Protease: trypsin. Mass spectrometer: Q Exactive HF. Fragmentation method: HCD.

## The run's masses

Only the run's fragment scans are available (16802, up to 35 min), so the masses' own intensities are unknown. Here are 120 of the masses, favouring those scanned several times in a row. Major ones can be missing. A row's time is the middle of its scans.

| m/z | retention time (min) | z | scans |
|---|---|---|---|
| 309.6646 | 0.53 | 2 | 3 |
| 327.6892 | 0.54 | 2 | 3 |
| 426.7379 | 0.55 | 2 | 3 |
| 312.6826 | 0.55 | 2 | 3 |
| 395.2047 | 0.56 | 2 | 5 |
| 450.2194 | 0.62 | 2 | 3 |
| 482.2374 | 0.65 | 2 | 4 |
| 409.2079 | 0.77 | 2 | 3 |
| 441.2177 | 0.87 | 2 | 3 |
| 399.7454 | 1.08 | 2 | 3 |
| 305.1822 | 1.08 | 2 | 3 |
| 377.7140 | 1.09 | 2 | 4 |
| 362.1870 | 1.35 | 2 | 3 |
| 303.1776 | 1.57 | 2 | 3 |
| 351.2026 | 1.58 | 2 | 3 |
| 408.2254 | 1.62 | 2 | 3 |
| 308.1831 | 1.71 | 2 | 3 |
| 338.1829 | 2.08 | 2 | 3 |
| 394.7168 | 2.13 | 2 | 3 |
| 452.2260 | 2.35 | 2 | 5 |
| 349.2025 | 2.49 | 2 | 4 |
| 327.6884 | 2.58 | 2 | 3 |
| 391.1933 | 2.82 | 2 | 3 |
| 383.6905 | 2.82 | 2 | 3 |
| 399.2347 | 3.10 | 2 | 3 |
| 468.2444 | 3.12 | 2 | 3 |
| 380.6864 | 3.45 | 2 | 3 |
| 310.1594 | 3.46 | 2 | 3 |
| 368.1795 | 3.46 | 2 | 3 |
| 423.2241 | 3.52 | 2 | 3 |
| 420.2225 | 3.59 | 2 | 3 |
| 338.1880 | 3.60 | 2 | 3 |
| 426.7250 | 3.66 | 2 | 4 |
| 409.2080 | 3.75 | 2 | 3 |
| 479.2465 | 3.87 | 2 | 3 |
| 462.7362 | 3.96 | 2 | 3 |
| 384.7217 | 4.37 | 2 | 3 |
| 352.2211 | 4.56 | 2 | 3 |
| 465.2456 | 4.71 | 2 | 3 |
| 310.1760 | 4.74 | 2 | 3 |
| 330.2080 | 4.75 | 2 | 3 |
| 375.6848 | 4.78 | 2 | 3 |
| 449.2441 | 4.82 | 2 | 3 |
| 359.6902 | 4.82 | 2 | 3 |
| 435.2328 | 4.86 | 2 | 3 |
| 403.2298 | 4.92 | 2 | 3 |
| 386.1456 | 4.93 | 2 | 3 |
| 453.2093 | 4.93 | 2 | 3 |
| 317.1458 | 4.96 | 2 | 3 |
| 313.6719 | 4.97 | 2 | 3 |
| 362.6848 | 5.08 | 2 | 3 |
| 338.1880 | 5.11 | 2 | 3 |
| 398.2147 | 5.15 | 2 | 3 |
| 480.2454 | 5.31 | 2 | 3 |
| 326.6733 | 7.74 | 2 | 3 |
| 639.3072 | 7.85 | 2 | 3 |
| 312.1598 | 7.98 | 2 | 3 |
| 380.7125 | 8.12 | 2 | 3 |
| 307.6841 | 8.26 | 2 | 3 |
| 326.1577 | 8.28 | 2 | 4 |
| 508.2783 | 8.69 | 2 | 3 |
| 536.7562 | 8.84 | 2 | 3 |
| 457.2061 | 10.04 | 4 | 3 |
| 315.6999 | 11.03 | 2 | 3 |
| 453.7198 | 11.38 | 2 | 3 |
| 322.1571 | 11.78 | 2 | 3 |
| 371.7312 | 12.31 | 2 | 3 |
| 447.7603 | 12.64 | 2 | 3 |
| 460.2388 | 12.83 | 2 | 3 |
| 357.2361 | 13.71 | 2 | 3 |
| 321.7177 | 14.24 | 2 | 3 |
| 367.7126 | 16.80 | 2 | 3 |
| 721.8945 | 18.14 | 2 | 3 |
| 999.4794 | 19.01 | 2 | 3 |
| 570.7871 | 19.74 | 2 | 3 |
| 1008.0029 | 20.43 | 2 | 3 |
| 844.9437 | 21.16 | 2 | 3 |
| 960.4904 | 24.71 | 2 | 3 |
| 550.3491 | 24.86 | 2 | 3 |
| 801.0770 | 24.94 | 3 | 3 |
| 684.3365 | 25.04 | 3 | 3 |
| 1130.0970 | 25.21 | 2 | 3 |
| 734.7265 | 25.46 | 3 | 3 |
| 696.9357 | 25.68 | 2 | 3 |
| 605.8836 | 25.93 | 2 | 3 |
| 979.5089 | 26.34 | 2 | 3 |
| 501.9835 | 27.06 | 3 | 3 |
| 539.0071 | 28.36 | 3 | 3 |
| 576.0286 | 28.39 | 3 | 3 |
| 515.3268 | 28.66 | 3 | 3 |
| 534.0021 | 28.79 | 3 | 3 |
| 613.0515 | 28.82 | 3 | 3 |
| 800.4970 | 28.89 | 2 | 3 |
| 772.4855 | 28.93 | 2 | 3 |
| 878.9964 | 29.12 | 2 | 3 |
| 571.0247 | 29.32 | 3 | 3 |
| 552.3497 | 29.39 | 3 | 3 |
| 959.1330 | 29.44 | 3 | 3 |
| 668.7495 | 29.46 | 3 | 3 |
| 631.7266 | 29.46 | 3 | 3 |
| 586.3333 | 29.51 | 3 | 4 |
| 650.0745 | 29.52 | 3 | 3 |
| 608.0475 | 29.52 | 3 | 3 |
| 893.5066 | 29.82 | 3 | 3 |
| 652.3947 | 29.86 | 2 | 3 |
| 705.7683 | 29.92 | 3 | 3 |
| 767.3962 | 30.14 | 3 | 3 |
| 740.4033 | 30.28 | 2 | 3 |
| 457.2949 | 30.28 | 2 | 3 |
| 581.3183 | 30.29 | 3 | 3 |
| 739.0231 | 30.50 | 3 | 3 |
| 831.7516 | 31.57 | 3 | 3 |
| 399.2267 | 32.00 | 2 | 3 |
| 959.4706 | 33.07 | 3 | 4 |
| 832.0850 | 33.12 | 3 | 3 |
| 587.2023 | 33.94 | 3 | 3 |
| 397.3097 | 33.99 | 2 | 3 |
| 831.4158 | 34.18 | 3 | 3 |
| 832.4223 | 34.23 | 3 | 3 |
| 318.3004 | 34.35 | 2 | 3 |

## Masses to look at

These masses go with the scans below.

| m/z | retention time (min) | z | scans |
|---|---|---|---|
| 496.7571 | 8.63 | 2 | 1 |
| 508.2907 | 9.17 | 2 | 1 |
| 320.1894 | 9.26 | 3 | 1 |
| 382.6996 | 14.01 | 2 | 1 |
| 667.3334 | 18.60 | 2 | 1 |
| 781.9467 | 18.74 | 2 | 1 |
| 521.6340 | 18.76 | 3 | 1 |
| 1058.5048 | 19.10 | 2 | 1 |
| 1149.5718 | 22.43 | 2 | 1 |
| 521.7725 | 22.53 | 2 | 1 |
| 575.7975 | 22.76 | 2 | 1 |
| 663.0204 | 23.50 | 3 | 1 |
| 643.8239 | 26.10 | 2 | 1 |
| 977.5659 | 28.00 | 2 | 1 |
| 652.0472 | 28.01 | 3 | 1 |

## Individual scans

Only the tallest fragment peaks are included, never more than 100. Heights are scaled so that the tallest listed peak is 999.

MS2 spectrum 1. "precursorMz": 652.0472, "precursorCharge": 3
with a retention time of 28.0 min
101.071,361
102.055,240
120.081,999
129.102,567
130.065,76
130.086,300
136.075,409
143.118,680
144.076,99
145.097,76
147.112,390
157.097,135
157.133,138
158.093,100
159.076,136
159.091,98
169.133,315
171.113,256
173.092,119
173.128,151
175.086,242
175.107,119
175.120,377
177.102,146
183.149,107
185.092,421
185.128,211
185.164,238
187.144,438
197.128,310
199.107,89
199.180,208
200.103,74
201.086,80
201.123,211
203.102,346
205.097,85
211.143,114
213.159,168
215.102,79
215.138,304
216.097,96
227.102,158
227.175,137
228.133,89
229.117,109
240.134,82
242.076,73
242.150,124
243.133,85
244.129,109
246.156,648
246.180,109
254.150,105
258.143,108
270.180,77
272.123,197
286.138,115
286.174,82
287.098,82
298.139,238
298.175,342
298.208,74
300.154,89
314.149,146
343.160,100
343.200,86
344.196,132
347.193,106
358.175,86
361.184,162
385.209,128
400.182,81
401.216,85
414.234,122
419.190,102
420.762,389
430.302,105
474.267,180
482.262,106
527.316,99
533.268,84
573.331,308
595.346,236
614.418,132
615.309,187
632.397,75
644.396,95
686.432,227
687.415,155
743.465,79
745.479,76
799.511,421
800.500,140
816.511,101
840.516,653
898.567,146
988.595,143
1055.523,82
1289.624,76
Match: TTIPVFGVDALPEALALVK (very likely, 90%)
Peaks accounted for:
mz,ion
147.112,y1
246.180,y2
430.302,y4
614.418,y6
743.465,y7
840.516,y8
420.762,y8^2
203.102,b2
129.102,y1-18
130.086,y1-17
185.092,b2-18
298.175,b3-18
175.107,a2
272.123,int(GVD)
286.138,int(VDA)
298.139,int(PEA)
300.154,int(DAL)
343.160,int(GVDA)
344.196,int(PVF)
385.209,int(EALA)
401.216,int(PVFG)
419.190,int(FGVD)
482.262,int(PEALA)
595.346,int(PEALAL)
615.309,int(PVFGVD)
102.055,immonium E
120.081,immonium F
Probable co-eluting peptide: TTLTAAITTVLAK, 2+, precursor 652.40. Ions: y6 632.397, y7 745.479, y8 816.511, y10 988.595

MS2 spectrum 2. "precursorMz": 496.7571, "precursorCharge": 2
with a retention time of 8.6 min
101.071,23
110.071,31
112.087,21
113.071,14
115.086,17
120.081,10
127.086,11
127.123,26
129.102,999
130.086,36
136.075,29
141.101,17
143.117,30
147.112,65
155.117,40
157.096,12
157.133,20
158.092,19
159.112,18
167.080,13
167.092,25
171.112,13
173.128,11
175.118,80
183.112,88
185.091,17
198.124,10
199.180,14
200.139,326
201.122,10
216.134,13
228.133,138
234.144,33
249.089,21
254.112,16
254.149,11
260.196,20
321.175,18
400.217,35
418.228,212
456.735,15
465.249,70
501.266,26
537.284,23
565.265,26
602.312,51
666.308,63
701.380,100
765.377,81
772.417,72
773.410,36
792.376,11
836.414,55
Match: [Carbamidomethyl]-VAVTM[Oxidation]PSSK (very likely, 90%)
Peaks accounted for:
mz,ion
147.112,y1
234.144,y2
321.175,y3
418.228,y4
565.265,y5
666.308,y6
765.377,y7
836.414,y8
157.096,b1
228.133,b2
130.086,y1-17
216.134,y2-18
400.217,y4-18
501.266,y5-64
602.312,y6-64
701.380,y7-64
772.417,y8-64
129.102,a1
200.139,a2
143.117,int(AV-28)
167.080,int(PS-18)
171.112,int(AV)
173.128,int(VT-28)
183.112,int(VT-18)
185.091,int(PS)
201.122,int(VT)
249.089,int(TM[Oxidation])

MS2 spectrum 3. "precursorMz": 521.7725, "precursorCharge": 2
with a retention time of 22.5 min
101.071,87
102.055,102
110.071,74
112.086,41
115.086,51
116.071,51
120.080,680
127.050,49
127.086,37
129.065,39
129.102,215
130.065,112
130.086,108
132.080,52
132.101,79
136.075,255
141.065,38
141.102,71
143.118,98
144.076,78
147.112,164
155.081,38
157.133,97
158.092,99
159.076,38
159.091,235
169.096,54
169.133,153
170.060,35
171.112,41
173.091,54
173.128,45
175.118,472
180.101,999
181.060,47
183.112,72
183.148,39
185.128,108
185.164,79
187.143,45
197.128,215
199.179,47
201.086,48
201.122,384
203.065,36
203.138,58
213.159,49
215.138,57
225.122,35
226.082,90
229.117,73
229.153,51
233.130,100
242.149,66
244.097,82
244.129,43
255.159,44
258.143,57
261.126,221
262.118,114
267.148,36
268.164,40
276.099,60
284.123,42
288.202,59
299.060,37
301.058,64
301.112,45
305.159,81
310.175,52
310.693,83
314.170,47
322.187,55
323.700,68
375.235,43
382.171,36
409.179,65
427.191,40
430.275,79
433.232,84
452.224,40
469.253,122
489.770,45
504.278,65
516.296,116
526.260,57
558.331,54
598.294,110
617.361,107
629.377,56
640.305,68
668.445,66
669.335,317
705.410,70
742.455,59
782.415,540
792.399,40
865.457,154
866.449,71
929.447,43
Match: IM[Oxidation]LAEFFR (near certain, 99%)
Peaks accounted for:
mz,ion
175.118,y1
322.187,y2
469.253,y3
598.294,y4
669.335,y5
782.415,y6
929.447,y7
261.126,b2
158.092,y1-17
305.159,y2-17
452.224,y3-17
865.457,y7-64
197.128,b2-64
233.130,a2
489.770,parent-64^2
314.170,int(LAE)
102.055,immonium E
112.086,immonium R-17
120.080,immonium F

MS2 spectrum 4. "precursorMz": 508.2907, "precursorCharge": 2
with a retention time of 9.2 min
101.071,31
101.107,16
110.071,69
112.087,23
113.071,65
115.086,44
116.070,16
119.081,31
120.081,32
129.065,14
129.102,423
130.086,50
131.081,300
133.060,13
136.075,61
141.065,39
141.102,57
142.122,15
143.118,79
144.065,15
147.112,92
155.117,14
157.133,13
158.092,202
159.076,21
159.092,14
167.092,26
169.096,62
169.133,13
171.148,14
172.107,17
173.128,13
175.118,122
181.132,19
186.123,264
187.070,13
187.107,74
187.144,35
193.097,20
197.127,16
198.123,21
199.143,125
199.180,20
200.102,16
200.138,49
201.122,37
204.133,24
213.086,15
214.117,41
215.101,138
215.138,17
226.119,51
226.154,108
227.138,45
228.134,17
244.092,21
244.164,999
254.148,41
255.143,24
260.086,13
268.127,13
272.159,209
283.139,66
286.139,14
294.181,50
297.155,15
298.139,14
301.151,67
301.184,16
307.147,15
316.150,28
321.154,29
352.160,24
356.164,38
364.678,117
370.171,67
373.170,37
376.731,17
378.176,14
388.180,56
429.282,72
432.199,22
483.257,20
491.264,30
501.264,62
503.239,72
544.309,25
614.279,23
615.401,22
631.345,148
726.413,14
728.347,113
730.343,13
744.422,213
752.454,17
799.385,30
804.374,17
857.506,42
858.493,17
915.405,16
Match: [Carbamidomethyl]-TLISDGKPK (toss-up, 45%); or [Carbamidomethyl]-TIISDGKPK (toss-up, 45%)
Peaks accounted for (best match):
mz,ion
147.112,y1
244.164,y2
429.282,y4
544.309,y5
744.422,y7
857.506,y8
159.076,b1
272.159,b2
129.102,y1-18
130.086,y1-17
226.154,y2-18
227.138,y2-17
726.413,y7-18
254.148,b2-18
131.081,a1
260.086,int(SDG)
298.139,int(ISD-18)
301.151,int(DGK)
316.150,int(ISD)
373.170,int(ISDG)
388.180,int(SDGK)
101.107,immonium K

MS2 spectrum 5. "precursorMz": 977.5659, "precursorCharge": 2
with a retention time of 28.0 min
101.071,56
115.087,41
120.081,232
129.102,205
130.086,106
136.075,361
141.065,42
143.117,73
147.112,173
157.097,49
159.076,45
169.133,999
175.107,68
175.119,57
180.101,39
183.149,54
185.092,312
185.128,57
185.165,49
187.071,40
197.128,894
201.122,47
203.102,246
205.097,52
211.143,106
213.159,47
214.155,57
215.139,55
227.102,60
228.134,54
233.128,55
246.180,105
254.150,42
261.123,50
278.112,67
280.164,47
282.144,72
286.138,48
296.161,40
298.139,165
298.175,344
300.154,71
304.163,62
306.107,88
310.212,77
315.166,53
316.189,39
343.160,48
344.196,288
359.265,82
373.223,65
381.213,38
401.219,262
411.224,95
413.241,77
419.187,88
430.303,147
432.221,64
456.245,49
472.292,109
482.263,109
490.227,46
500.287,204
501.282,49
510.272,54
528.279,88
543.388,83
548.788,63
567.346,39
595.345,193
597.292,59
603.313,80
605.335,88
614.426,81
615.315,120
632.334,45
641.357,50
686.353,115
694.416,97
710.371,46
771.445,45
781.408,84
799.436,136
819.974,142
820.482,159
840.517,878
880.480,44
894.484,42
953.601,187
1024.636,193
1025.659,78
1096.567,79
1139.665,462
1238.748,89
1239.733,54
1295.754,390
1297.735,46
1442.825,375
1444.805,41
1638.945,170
The same neutral mass as scan 1, in a different charge state and at about the same time. Recurring here: scan 1's b2, y1, y2, y4, y6 and y8.
Match: TTIPVFGVDALPEALALVK (near certain, 99%)
Peaks accounted for:
mz,ion
147.112,y1
246.180,y2
359.265,y3
430.303,y4
543.388,y5
614.426,y6
840.517,y8
953.601,y9
1024.636,y10
1139.665,y11
1295.754,y13
1442.825,y14
771.445,y15^2
1638.945,y16
819.974,y16^2
203.102,b2
316.189,b3
413.241,b4
129.102,y1-18
130.086,y1-17
185.092,b2-18
298.175,b3-18
175.107,a2
286.138,int(VDA)
298.139,int(PEA)
300.154,int(DAL)
304.163,int(VFG)
310.212,int(IPV)
343.160,int(GVDA)
344.196,int(PVF)
401.219,int(PVFG)
411.224,int(ALPE)
482.263,int(PEALA)
500.287,int(PVFGV)
595.345,int(PEALAL)
615.315,int(PVFGVD)
120.081,immonium F
820.482,y16^2 isotope

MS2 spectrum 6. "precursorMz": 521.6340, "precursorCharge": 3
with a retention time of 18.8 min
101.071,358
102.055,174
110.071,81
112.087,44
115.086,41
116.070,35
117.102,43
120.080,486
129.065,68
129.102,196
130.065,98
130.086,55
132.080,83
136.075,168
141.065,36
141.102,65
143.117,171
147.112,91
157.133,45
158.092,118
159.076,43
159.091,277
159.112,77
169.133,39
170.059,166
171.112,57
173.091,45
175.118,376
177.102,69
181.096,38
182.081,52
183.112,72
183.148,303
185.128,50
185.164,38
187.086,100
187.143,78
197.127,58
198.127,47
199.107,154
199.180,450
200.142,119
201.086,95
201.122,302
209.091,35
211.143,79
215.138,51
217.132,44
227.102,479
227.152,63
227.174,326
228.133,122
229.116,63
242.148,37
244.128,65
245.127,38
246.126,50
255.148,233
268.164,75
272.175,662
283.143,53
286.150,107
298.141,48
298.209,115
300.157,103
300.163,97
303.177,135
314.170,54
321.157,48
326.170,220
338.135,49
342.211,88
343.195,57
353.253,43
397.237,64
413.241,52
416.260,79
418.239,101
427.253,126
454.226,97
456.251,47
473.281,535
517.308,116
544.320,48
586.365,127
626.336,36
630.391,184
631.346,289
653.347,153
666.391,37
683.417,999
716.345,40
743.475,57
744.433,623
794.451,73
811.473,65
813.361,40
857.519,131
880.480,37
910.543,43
Match: LLAEPEVQPIGLGAR (near certain, 99%)
Peaks accounted for:
mz,ion
175.118,y1
303.177,y3
416.260,y4
473.281,y5
586.365,y6
683.417,y7
342.211,y7^2
811.473,y8
910.543,y9
227.174,b2
298.209,b3
427.253,b4
653.347,b6
880.480,b8
158.092,y1-17
286.150,y3-17
456.251,y5-17
666.391,y7-17
794.451,y8-17
199.180,a2
228.133,int(GLG)
242.148,int(LGA)
268.164,int(PIG)
298.141,int(AEP)
314.170,int(LAE)
326.170,int(PEV)
454.226,int(PEVQ)
101.071,immonium Q
102.055,immonium E
112.087,immonium R-17

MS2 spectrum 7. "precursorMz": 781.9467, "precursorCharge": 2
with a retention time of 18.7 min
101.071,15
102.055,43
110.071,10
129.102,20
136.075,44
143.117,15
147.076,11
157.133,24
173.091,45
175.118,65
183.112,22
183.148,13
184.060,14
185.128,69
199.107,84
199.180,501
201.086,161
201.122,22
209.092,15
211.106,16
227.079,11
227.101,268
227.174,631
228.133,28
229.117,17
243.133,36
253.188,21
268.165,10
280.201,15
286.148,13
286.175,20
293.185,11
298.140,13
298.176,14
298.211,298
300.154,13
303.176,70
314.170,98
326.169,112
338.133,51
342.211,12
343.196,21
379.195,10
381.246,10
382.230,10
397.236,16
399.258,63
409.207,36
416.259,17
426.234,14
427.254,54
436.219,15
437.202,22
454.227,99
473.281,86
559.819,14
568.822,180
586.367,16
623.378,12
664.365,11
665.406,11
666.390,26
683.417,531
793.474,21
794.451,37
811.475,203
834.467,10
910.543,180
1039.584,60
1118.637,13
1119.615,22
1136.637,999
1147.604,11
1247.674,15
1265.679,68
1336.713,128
The same neutral mass as scan 6, at another charge and at about the same time. Shared peaks include that scan's y3, y4, y5, y6, y7, y7^2, y8 and y9.
Match: LLAEPEVQPIGLGAR (near certain, 99%)
Peaks accounted for:
mz,ion
175.118,y1
303.176,y3
416.259,y4
473.281,y5
586.367,y6
683.417,y7
342.211,y7^2
811.475,y8
910.543,y9
1039.584,y10
1136.637,y11
568.822,y11^2
1265.679,y12
1336.713,y13
227.174,b2
298.211,b3
427.254,b4
286.148,y3-17
666.390,y7-17
794.451,y8-17
1119.615,y11-17
559.819,y11-18^2
1247.674,y12-18
280.201,b3-18
199.180,a2
399.258,a4
157.133,int(LA-28)
173.091,int(AE-28)
185.128,int(LA)
199.107,int(EP-28)
201.086,int(AE)
201.122,int(EV-28)
209.092,int(EP-18)
211.106,int(EV-18)
227.101,int(EP)
228.133,int(VQ)
229.117,int(EV)
268.165,int(PIG)
298.140,int(AEP)
314.170,int(LAE)
326.169,int(PEV)
381.246,int(PIGL)
454.227,int(PEVQ)
664.365,int(PEVQPI)
101.071,immonium Q
102.055,immonium E

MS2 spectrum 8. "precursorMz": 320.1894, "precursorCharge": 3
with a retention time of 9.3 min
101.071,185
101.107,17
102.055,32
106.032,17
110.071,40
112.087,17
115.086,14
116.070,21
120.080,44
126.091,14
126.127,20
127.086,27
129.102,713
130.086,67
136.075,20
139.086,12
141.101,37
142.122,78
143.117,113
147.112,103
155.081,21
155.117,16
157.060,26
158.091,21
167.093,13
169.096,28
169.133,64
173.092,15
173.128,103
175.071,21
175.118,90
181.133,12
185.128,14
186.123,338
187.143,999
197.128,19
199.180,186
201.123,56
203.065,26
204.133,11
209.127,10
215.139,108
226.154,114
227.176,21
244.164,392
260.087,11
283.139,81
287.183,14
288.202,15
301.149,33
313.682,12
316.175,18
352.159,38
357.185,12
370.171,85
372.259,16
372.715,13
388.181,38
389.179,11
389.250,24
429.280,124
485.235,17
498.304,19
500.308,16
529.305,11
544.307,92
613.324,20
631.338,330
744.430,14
Match: TLISDGKPK (toss-up, 50%); or TIISDGKPK (toss-up, 50%)
Peaks accounted for (best match):
mz,ion
147.112,y1
244.164,y2
372.259,y3
429.280,y4
544.307,y5
631.338,y6
316.175,y6^2
372.715,y7^2
215.139,b2
129.102,y1-18
130.086,y1-17
226.154,y2-18
613.324,y6-18
197.128,b2-18
187.143,a2
173.128,int(IS-28)
175.071,int(SD-28)
186.123,int(GK)
199.180,int(LI-28)
201.123,int(IS)
203.065,int(SD)
227.176,int(LI)
260.087,int(SDG)
301.149,int(DGK)
388.181,int(SDGK)
101.107,immonium K

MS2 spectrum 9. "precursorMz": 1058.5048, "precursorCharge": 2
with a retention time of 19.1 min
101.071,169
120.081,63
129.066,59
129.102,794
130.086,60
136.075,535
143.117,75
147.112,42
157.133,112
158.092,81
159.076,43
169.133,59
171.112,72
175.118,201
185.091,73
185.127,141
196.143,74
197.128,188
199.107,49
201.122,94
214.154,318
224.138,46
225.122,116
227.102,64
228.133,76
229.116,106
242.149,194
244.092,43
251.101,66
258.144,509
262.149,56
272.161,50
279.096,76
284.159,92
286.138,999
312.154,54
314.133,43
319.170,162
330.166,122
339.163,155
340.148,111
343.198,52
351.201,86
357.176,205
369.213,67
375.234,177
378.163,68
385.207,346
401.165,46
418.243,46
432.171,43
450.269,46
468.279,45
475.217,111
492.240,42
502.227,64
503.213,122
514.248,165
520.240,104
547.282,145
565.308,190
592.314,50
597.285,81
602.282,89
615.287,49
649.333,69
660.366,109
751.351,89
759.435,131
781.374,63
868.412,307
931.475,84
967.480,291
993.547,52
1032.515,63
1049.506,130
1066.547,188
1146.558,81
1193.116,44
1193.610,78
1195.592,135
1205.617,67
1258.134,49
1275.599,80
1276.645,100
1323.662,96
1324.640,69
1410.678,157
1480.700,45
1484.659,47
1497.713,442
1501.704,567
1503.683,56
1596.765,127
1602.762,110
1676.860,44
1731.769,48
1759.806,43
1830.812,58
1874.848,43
Match: QIDYVSSQEVVSTDFVGSR (very likely, 90%)
Peaks accounted for:
mz,ion
175.118,y1
262.149,y2
319.170,y3
418.243,y4
565.308,y5
781.374,y7
868.412,y8
967.480,y9
1066.547,y10
1195.592,y11
1323.662,y12
1410.678,y13
1497.713,y14
1596.765,y15
242.149,b2
357.176,b3
520.240,b4
158.092,y1-17
1480.700,y14-17
224.138,b2-18
225.122,b2-17
339.163,b3-18
340.148,b3-17
502.227,b4-18
503.213,b4-17
602.282,b5-17
101.071,a1
214.154,a2
492.240,a4
1049.506,parent-18^2
378.163,int(DYV)
432.171,int(SSQE)
120.081,immonium F
136.075,immonium Y

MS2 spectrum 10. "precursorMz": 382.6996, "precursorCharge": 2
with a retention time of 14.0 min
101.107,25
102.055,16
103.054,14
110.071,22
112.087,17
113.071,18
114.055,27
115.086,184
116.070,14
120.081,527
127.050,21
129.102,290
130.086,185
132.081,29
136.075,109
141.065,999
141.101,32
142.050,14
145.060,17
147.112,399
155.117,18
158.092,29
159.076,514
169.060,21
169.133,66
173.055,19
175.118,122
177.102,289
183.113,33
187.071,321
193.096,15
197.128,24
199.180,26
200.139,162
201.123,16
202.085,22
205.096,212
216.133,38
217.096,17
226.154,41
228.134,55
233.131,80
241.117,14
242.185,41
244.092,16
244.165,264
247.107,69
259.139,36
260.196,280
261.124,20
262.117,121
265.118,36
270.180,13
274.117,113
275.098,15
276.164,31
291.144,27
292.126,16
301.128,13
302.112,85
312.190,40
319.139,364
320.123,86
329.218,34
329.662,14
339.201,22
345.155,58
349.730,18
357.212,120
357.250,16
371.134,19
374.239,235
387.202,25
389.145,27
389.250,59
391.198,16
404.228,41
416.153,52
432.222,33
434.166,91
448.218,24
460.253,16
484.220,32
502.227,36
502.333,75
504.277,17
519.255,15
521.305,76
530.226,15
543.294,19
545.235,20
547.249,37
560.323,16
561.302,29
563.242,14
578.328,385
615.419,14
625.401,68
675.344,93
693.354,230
Match: ADGFNLK (near certain, 99%)
Peaks accounted for:
mz,ion
147.112,y1
260.196,y2
374.239,y3
521.305,y4
578.328,y5
693.354,y6
187.071,b2
244.092,b3
129.102,y1-18
130.086,y1-17
242.185,y2-18
357.212,y3-17
504.277,y4-17
561.302,y5-17
675.344,y6-18
169.060,b2-18
159.076,a2
319.139,int(GFN)
320.123,int(DGF)
432.222,int(GFNL)
434.166,int(DGFN)
101.107,immonium K
120.081,immonium F

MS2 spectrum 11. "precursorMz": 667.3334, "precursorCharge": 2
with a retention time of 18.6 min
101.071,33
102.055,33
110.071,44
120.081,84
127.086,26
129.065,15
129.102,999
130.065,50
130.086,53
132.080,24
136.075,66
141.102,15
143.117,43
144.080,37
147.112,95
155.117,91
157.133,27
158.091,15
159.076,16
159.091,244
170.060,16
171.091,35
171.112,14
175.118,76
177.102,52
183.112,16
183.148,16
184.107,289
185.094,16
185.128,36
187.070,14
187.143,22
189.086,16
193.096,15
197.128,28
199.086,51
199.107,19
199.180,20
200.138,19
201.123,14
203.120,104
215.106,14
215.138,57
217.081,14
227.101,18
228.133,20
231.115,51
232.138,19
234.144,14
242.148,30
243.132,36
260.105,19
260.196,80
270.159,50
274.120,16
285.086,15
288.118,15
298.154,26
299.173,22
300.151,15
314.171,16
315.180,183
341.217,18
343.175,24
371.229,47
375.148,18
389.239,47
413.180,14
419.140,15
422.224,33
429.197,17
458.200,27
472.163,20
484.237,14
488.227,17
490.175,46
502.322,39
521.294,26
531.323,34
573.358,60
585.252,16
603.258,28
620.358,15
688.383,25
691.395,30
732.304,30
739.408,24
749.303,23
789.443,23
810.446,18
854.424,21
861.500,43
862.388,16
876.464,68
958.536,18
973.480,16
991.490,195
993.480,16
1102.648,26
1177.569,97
Match: [Carbamidomethyl]-VWDSTDALELK (very likely, 85%)
Peaks accounted for:
mz,ion
147.112,y1
260.196,y2
389.239,y3
502.322,y4
573.358,y5
688.383,y6
876.464,y8
991.490,y9
1177.569,y10
343.175,b2
458.200,b3
130.086,y1-17
371.229,y3-18
973.480,y9-18
129.102,a1
315.180,a2
157.133,int(AL-28)
159.076,int(DA-28)
185.128,int(AL)
187.070,int(DA)
189.086,int(ST)
215.138,int(LE-28)
217.081,int(TD)
243.132,int(LE)
288.118,int(TDA)
300.151,int(DAL)
314.171,int(ALE)
375.148,int(STDA)
419.140,int(DSTD)
429.197,int(DALE)
102.055,immonium E
159.091,immonium W

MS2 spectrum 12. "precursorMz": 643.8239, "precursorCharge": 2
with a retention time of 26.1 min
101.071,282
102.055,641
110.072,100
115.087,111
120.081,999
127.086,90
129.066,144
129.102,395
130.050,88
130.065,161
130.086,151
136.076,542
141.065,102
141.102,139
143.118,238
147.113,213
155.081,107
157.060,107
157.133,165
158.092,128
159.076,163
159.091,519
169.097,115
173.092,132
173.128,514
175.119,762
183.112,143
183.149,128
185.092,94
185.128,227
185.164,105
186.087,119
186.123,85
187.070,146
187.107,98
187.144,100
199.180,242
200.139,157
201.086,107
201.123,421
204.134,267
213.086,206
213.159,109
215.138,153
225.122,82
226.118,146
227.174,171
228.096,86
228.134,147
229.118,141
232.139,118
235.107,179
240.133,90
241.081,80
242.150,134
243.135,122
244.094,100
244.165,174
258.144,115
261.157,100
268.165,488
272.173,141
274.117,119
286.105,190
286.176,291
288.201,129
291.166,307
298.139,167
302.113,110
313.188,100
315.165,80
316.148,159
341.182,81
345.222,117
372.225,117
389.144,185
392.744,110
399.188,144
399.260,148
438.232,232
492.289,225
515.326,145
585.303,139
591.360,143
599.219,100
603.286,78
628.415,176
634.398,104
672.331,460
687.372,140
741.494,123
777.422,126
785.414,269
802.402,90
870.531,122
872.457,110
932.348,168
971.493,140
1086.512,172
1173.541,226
Match: ISDWISFFSGK (near certain, 99%)
Peaks accounted for:
mz,ion
147.113,y1
204.134,y2
291.166,y3
438.232,y4
585.303,y5
672.331,y6
785.414,y7
971.493,y8
1086.512,y9
1173.541,y10
201.123,b2
316.148,b3
129.102,y1-18
130.086,y1-17
186.123,y2-18
187.107,y2-17
183.112,b2-18
298.139,b3-18
173.128,a2
389.144,int(SDW)
120.081,immonium F
159.091,immonium W

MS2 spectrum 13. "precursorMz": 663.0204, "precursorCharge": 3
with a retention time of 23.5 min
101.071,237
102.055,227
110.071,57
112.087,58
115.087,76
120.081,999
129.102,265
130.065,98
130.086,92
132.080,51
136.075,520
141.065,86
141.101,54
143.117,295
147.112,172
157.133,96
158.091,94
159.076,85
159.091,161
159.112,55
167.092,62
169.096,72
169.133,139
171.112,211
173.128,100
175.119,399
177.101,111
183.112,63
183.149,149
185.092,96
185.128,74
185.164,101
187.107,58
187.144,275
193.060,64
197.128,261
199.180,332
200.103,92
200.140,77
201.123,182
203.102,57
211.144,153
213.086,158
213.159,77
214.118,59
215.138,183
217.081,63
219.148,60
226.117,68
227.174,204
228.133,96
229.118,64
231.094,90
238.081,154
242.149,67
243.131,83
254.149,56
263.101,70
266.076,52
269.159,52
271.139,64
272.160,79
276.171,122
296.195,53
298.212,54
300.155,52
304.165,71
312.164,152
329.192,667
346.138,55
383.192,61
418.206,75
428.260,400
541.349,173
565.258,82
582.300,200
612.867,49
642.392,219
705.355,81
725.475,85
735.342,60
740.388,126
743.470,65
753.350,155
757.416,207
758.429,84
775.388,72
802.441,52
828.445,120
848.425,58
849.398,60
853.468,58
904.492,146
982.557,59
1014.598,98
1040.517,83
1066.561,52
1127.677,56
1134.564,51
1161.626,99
Match: IIAQQDALTEFDTLVPGR (near certain, 99%)
Peaks accounted for:
mz,ion
175.119,y1
329.192,y3
428.260,y4
541.349,y5
642.392,y6
757.416,y7
904.492,y8
1134.564,y10
227.174,b2
298.212,b3
740.388,b7
853.468,b8
158.091,y1-17
312.164,y3-17
199.180,a2
254.149,int(VPG)
300.155,int(DAL)
101.071,immonium Q
102.055,immonium E
112.087,immonium R-17
120.081,immonium F

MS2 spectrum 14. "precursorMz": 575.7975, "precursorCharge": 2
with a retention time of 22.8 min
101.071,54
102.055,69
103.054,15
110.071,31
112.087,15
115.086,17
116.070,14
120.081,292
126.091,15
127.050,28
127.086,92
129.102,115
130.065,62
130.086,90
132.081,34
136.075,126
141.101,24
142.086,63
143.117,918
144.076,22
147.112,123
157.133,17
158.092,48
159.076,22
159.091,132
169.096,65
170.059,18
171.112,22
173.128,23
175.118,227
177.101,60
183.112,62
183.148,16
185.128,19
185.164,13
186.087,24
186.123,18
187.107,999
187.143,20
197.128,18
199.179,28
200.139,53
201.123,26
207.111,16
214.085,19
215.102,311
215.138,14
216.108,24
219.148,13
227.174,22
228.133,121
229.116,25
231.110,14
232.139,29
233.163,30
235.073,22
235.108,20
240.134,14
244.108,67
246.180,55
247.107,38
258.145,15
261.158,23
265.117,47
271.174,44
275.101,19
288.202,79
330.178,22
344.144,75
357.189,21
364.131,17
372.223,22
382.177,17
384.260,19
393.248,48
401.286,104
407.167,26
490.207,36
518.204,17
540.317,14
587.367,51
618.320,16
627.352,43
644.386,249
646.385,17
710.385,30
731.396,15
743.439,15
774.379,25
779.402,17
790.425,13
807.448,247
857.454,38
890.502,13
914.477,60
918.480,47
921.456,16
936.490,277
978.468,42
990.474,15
Match: DVEYGWILR (near certain, 99%)
Peaks accounted for:
mz,ion
175.118,y1
288.202,y2
401.286,y3
587.367,y4
644.386,y5
807.448,y6
936.490,y7
215.102,b2
344.144,b3
158.092,y1-17
271.174,y2-17
384.260,y3-17
790.425,y6-17
918.480,y7-18
187.107,a2
199.179,int(IL-28)
201.123,int(VE-28)
227.174,int(IL)
229.116,int(VE)
244.108,int(GW)
357.189,int(GWI)
407.167,int(YGW)
102.055,immonium E
112.087,immonium R-17
136.075,immonium Y
159.091,immonium W

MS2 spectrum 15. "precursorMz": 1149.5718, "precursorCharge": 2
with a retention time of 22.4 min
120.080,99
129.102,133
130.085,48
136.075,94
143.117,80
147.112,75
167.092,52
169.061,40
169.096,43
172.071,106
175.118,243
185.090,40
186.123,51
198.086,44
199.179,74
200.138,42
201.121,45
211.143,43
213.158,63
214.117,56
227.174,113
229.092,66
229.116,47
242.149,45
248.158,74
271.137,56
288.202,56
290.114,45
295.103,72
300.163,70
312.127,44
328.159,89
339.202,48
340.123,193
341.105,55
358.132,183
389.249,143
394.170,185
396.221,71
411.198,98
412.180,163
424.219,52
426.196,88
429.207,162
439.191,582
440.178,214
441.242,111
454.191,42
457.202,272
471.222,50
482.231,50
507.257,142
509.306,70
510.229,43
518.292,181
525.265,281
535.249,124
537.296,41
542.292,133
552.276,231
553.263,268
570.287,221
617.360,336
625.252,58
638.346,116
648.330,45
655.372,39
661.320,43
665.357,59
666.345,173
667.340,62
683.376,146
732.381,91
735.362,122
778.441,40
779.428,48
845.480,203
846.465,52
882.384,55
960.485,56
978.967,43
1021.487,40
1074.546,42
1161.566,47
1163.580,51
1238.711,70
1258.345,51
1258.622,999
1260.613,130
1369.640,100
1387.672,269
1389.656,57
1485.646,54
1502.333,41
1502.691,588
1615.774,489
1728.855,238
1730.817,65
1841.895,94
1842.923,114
Match: EGGNVLLLDEPSNDLDVETLR (near certain, 99%)
Peaks accounted for:
mz,ion
175.118,y1
288.202,y2
389.249,y3
518.292,y4
617.360,y5
732.381,y6
1074.546,y9
1161.566,y10
1258.622,y11
1387.672,y12
1502.691,y13
1615.774,y14
1728.855,y15
358.132,b4
457.202,b5
570.287,b6
683.376,b7
1369.640,y12-18
169.061,b2-18
340.123,b4-18
341.105,b4-17
439.191,b5-18
440.178,b5-17
552.276,b6-18
553.263,b6-17
665.357,b7-18
666.345,b7-17
778.441,b8-18
779.428,b8-17
429.207,a5
542.292,a6
655.372,a7
172.071,int(GN)
185.090,int(PS)
186.123,int(NV-28)
199.179,int(LL-28)
201.121,int(LD-28)
213.158,int(VL)
214.117,int(NV)
227.174,int(LL)
229.092,int(GGN)
229.116,int(LD)
271.137,int(GNV)
328.159,int(GGNV)

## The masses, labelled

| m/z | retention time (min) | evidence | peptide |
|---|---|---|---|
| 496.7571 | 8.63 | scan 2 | [Carbamidomethyl]-VAVTM[Oxidation]PSSK |
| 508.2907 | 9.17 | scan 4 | [Carbamidomethyl]-TLISDGKPK (I or L uncertain) |
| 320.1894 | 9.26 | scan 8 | TLISDGKPK (I or L uncertain) |
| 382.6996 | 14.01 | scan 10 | ADGFNLK |
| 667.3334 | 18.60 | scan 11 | [Carbamidomethyl]-VWDSTDALELK |
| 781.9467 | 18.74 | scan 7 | LLAEPEVQPIGLGAR |
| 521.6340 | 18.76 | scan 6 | LLAEPEVQPIGLGAR |
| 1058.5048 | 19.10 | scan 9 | QIDYVSSQEVVSTDFVGSR |
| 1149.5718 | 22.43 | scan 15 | EGGNVLLLDEPSNDLDVETLR |
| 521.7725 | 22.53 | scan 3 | IM[Oxidation]LAEFFR |
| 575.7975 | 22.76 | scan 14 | DVEYGWILR |
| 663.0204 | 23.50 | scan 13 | IIAQQDALTEFDTLVPGR |
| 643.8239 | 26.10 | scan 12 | ISDWISFFSGK |
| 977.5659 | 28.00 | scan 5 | TTIPVFGVDALPEALALVK |
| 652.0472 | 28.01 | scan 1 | TTIPVFGVDALPEALALVK |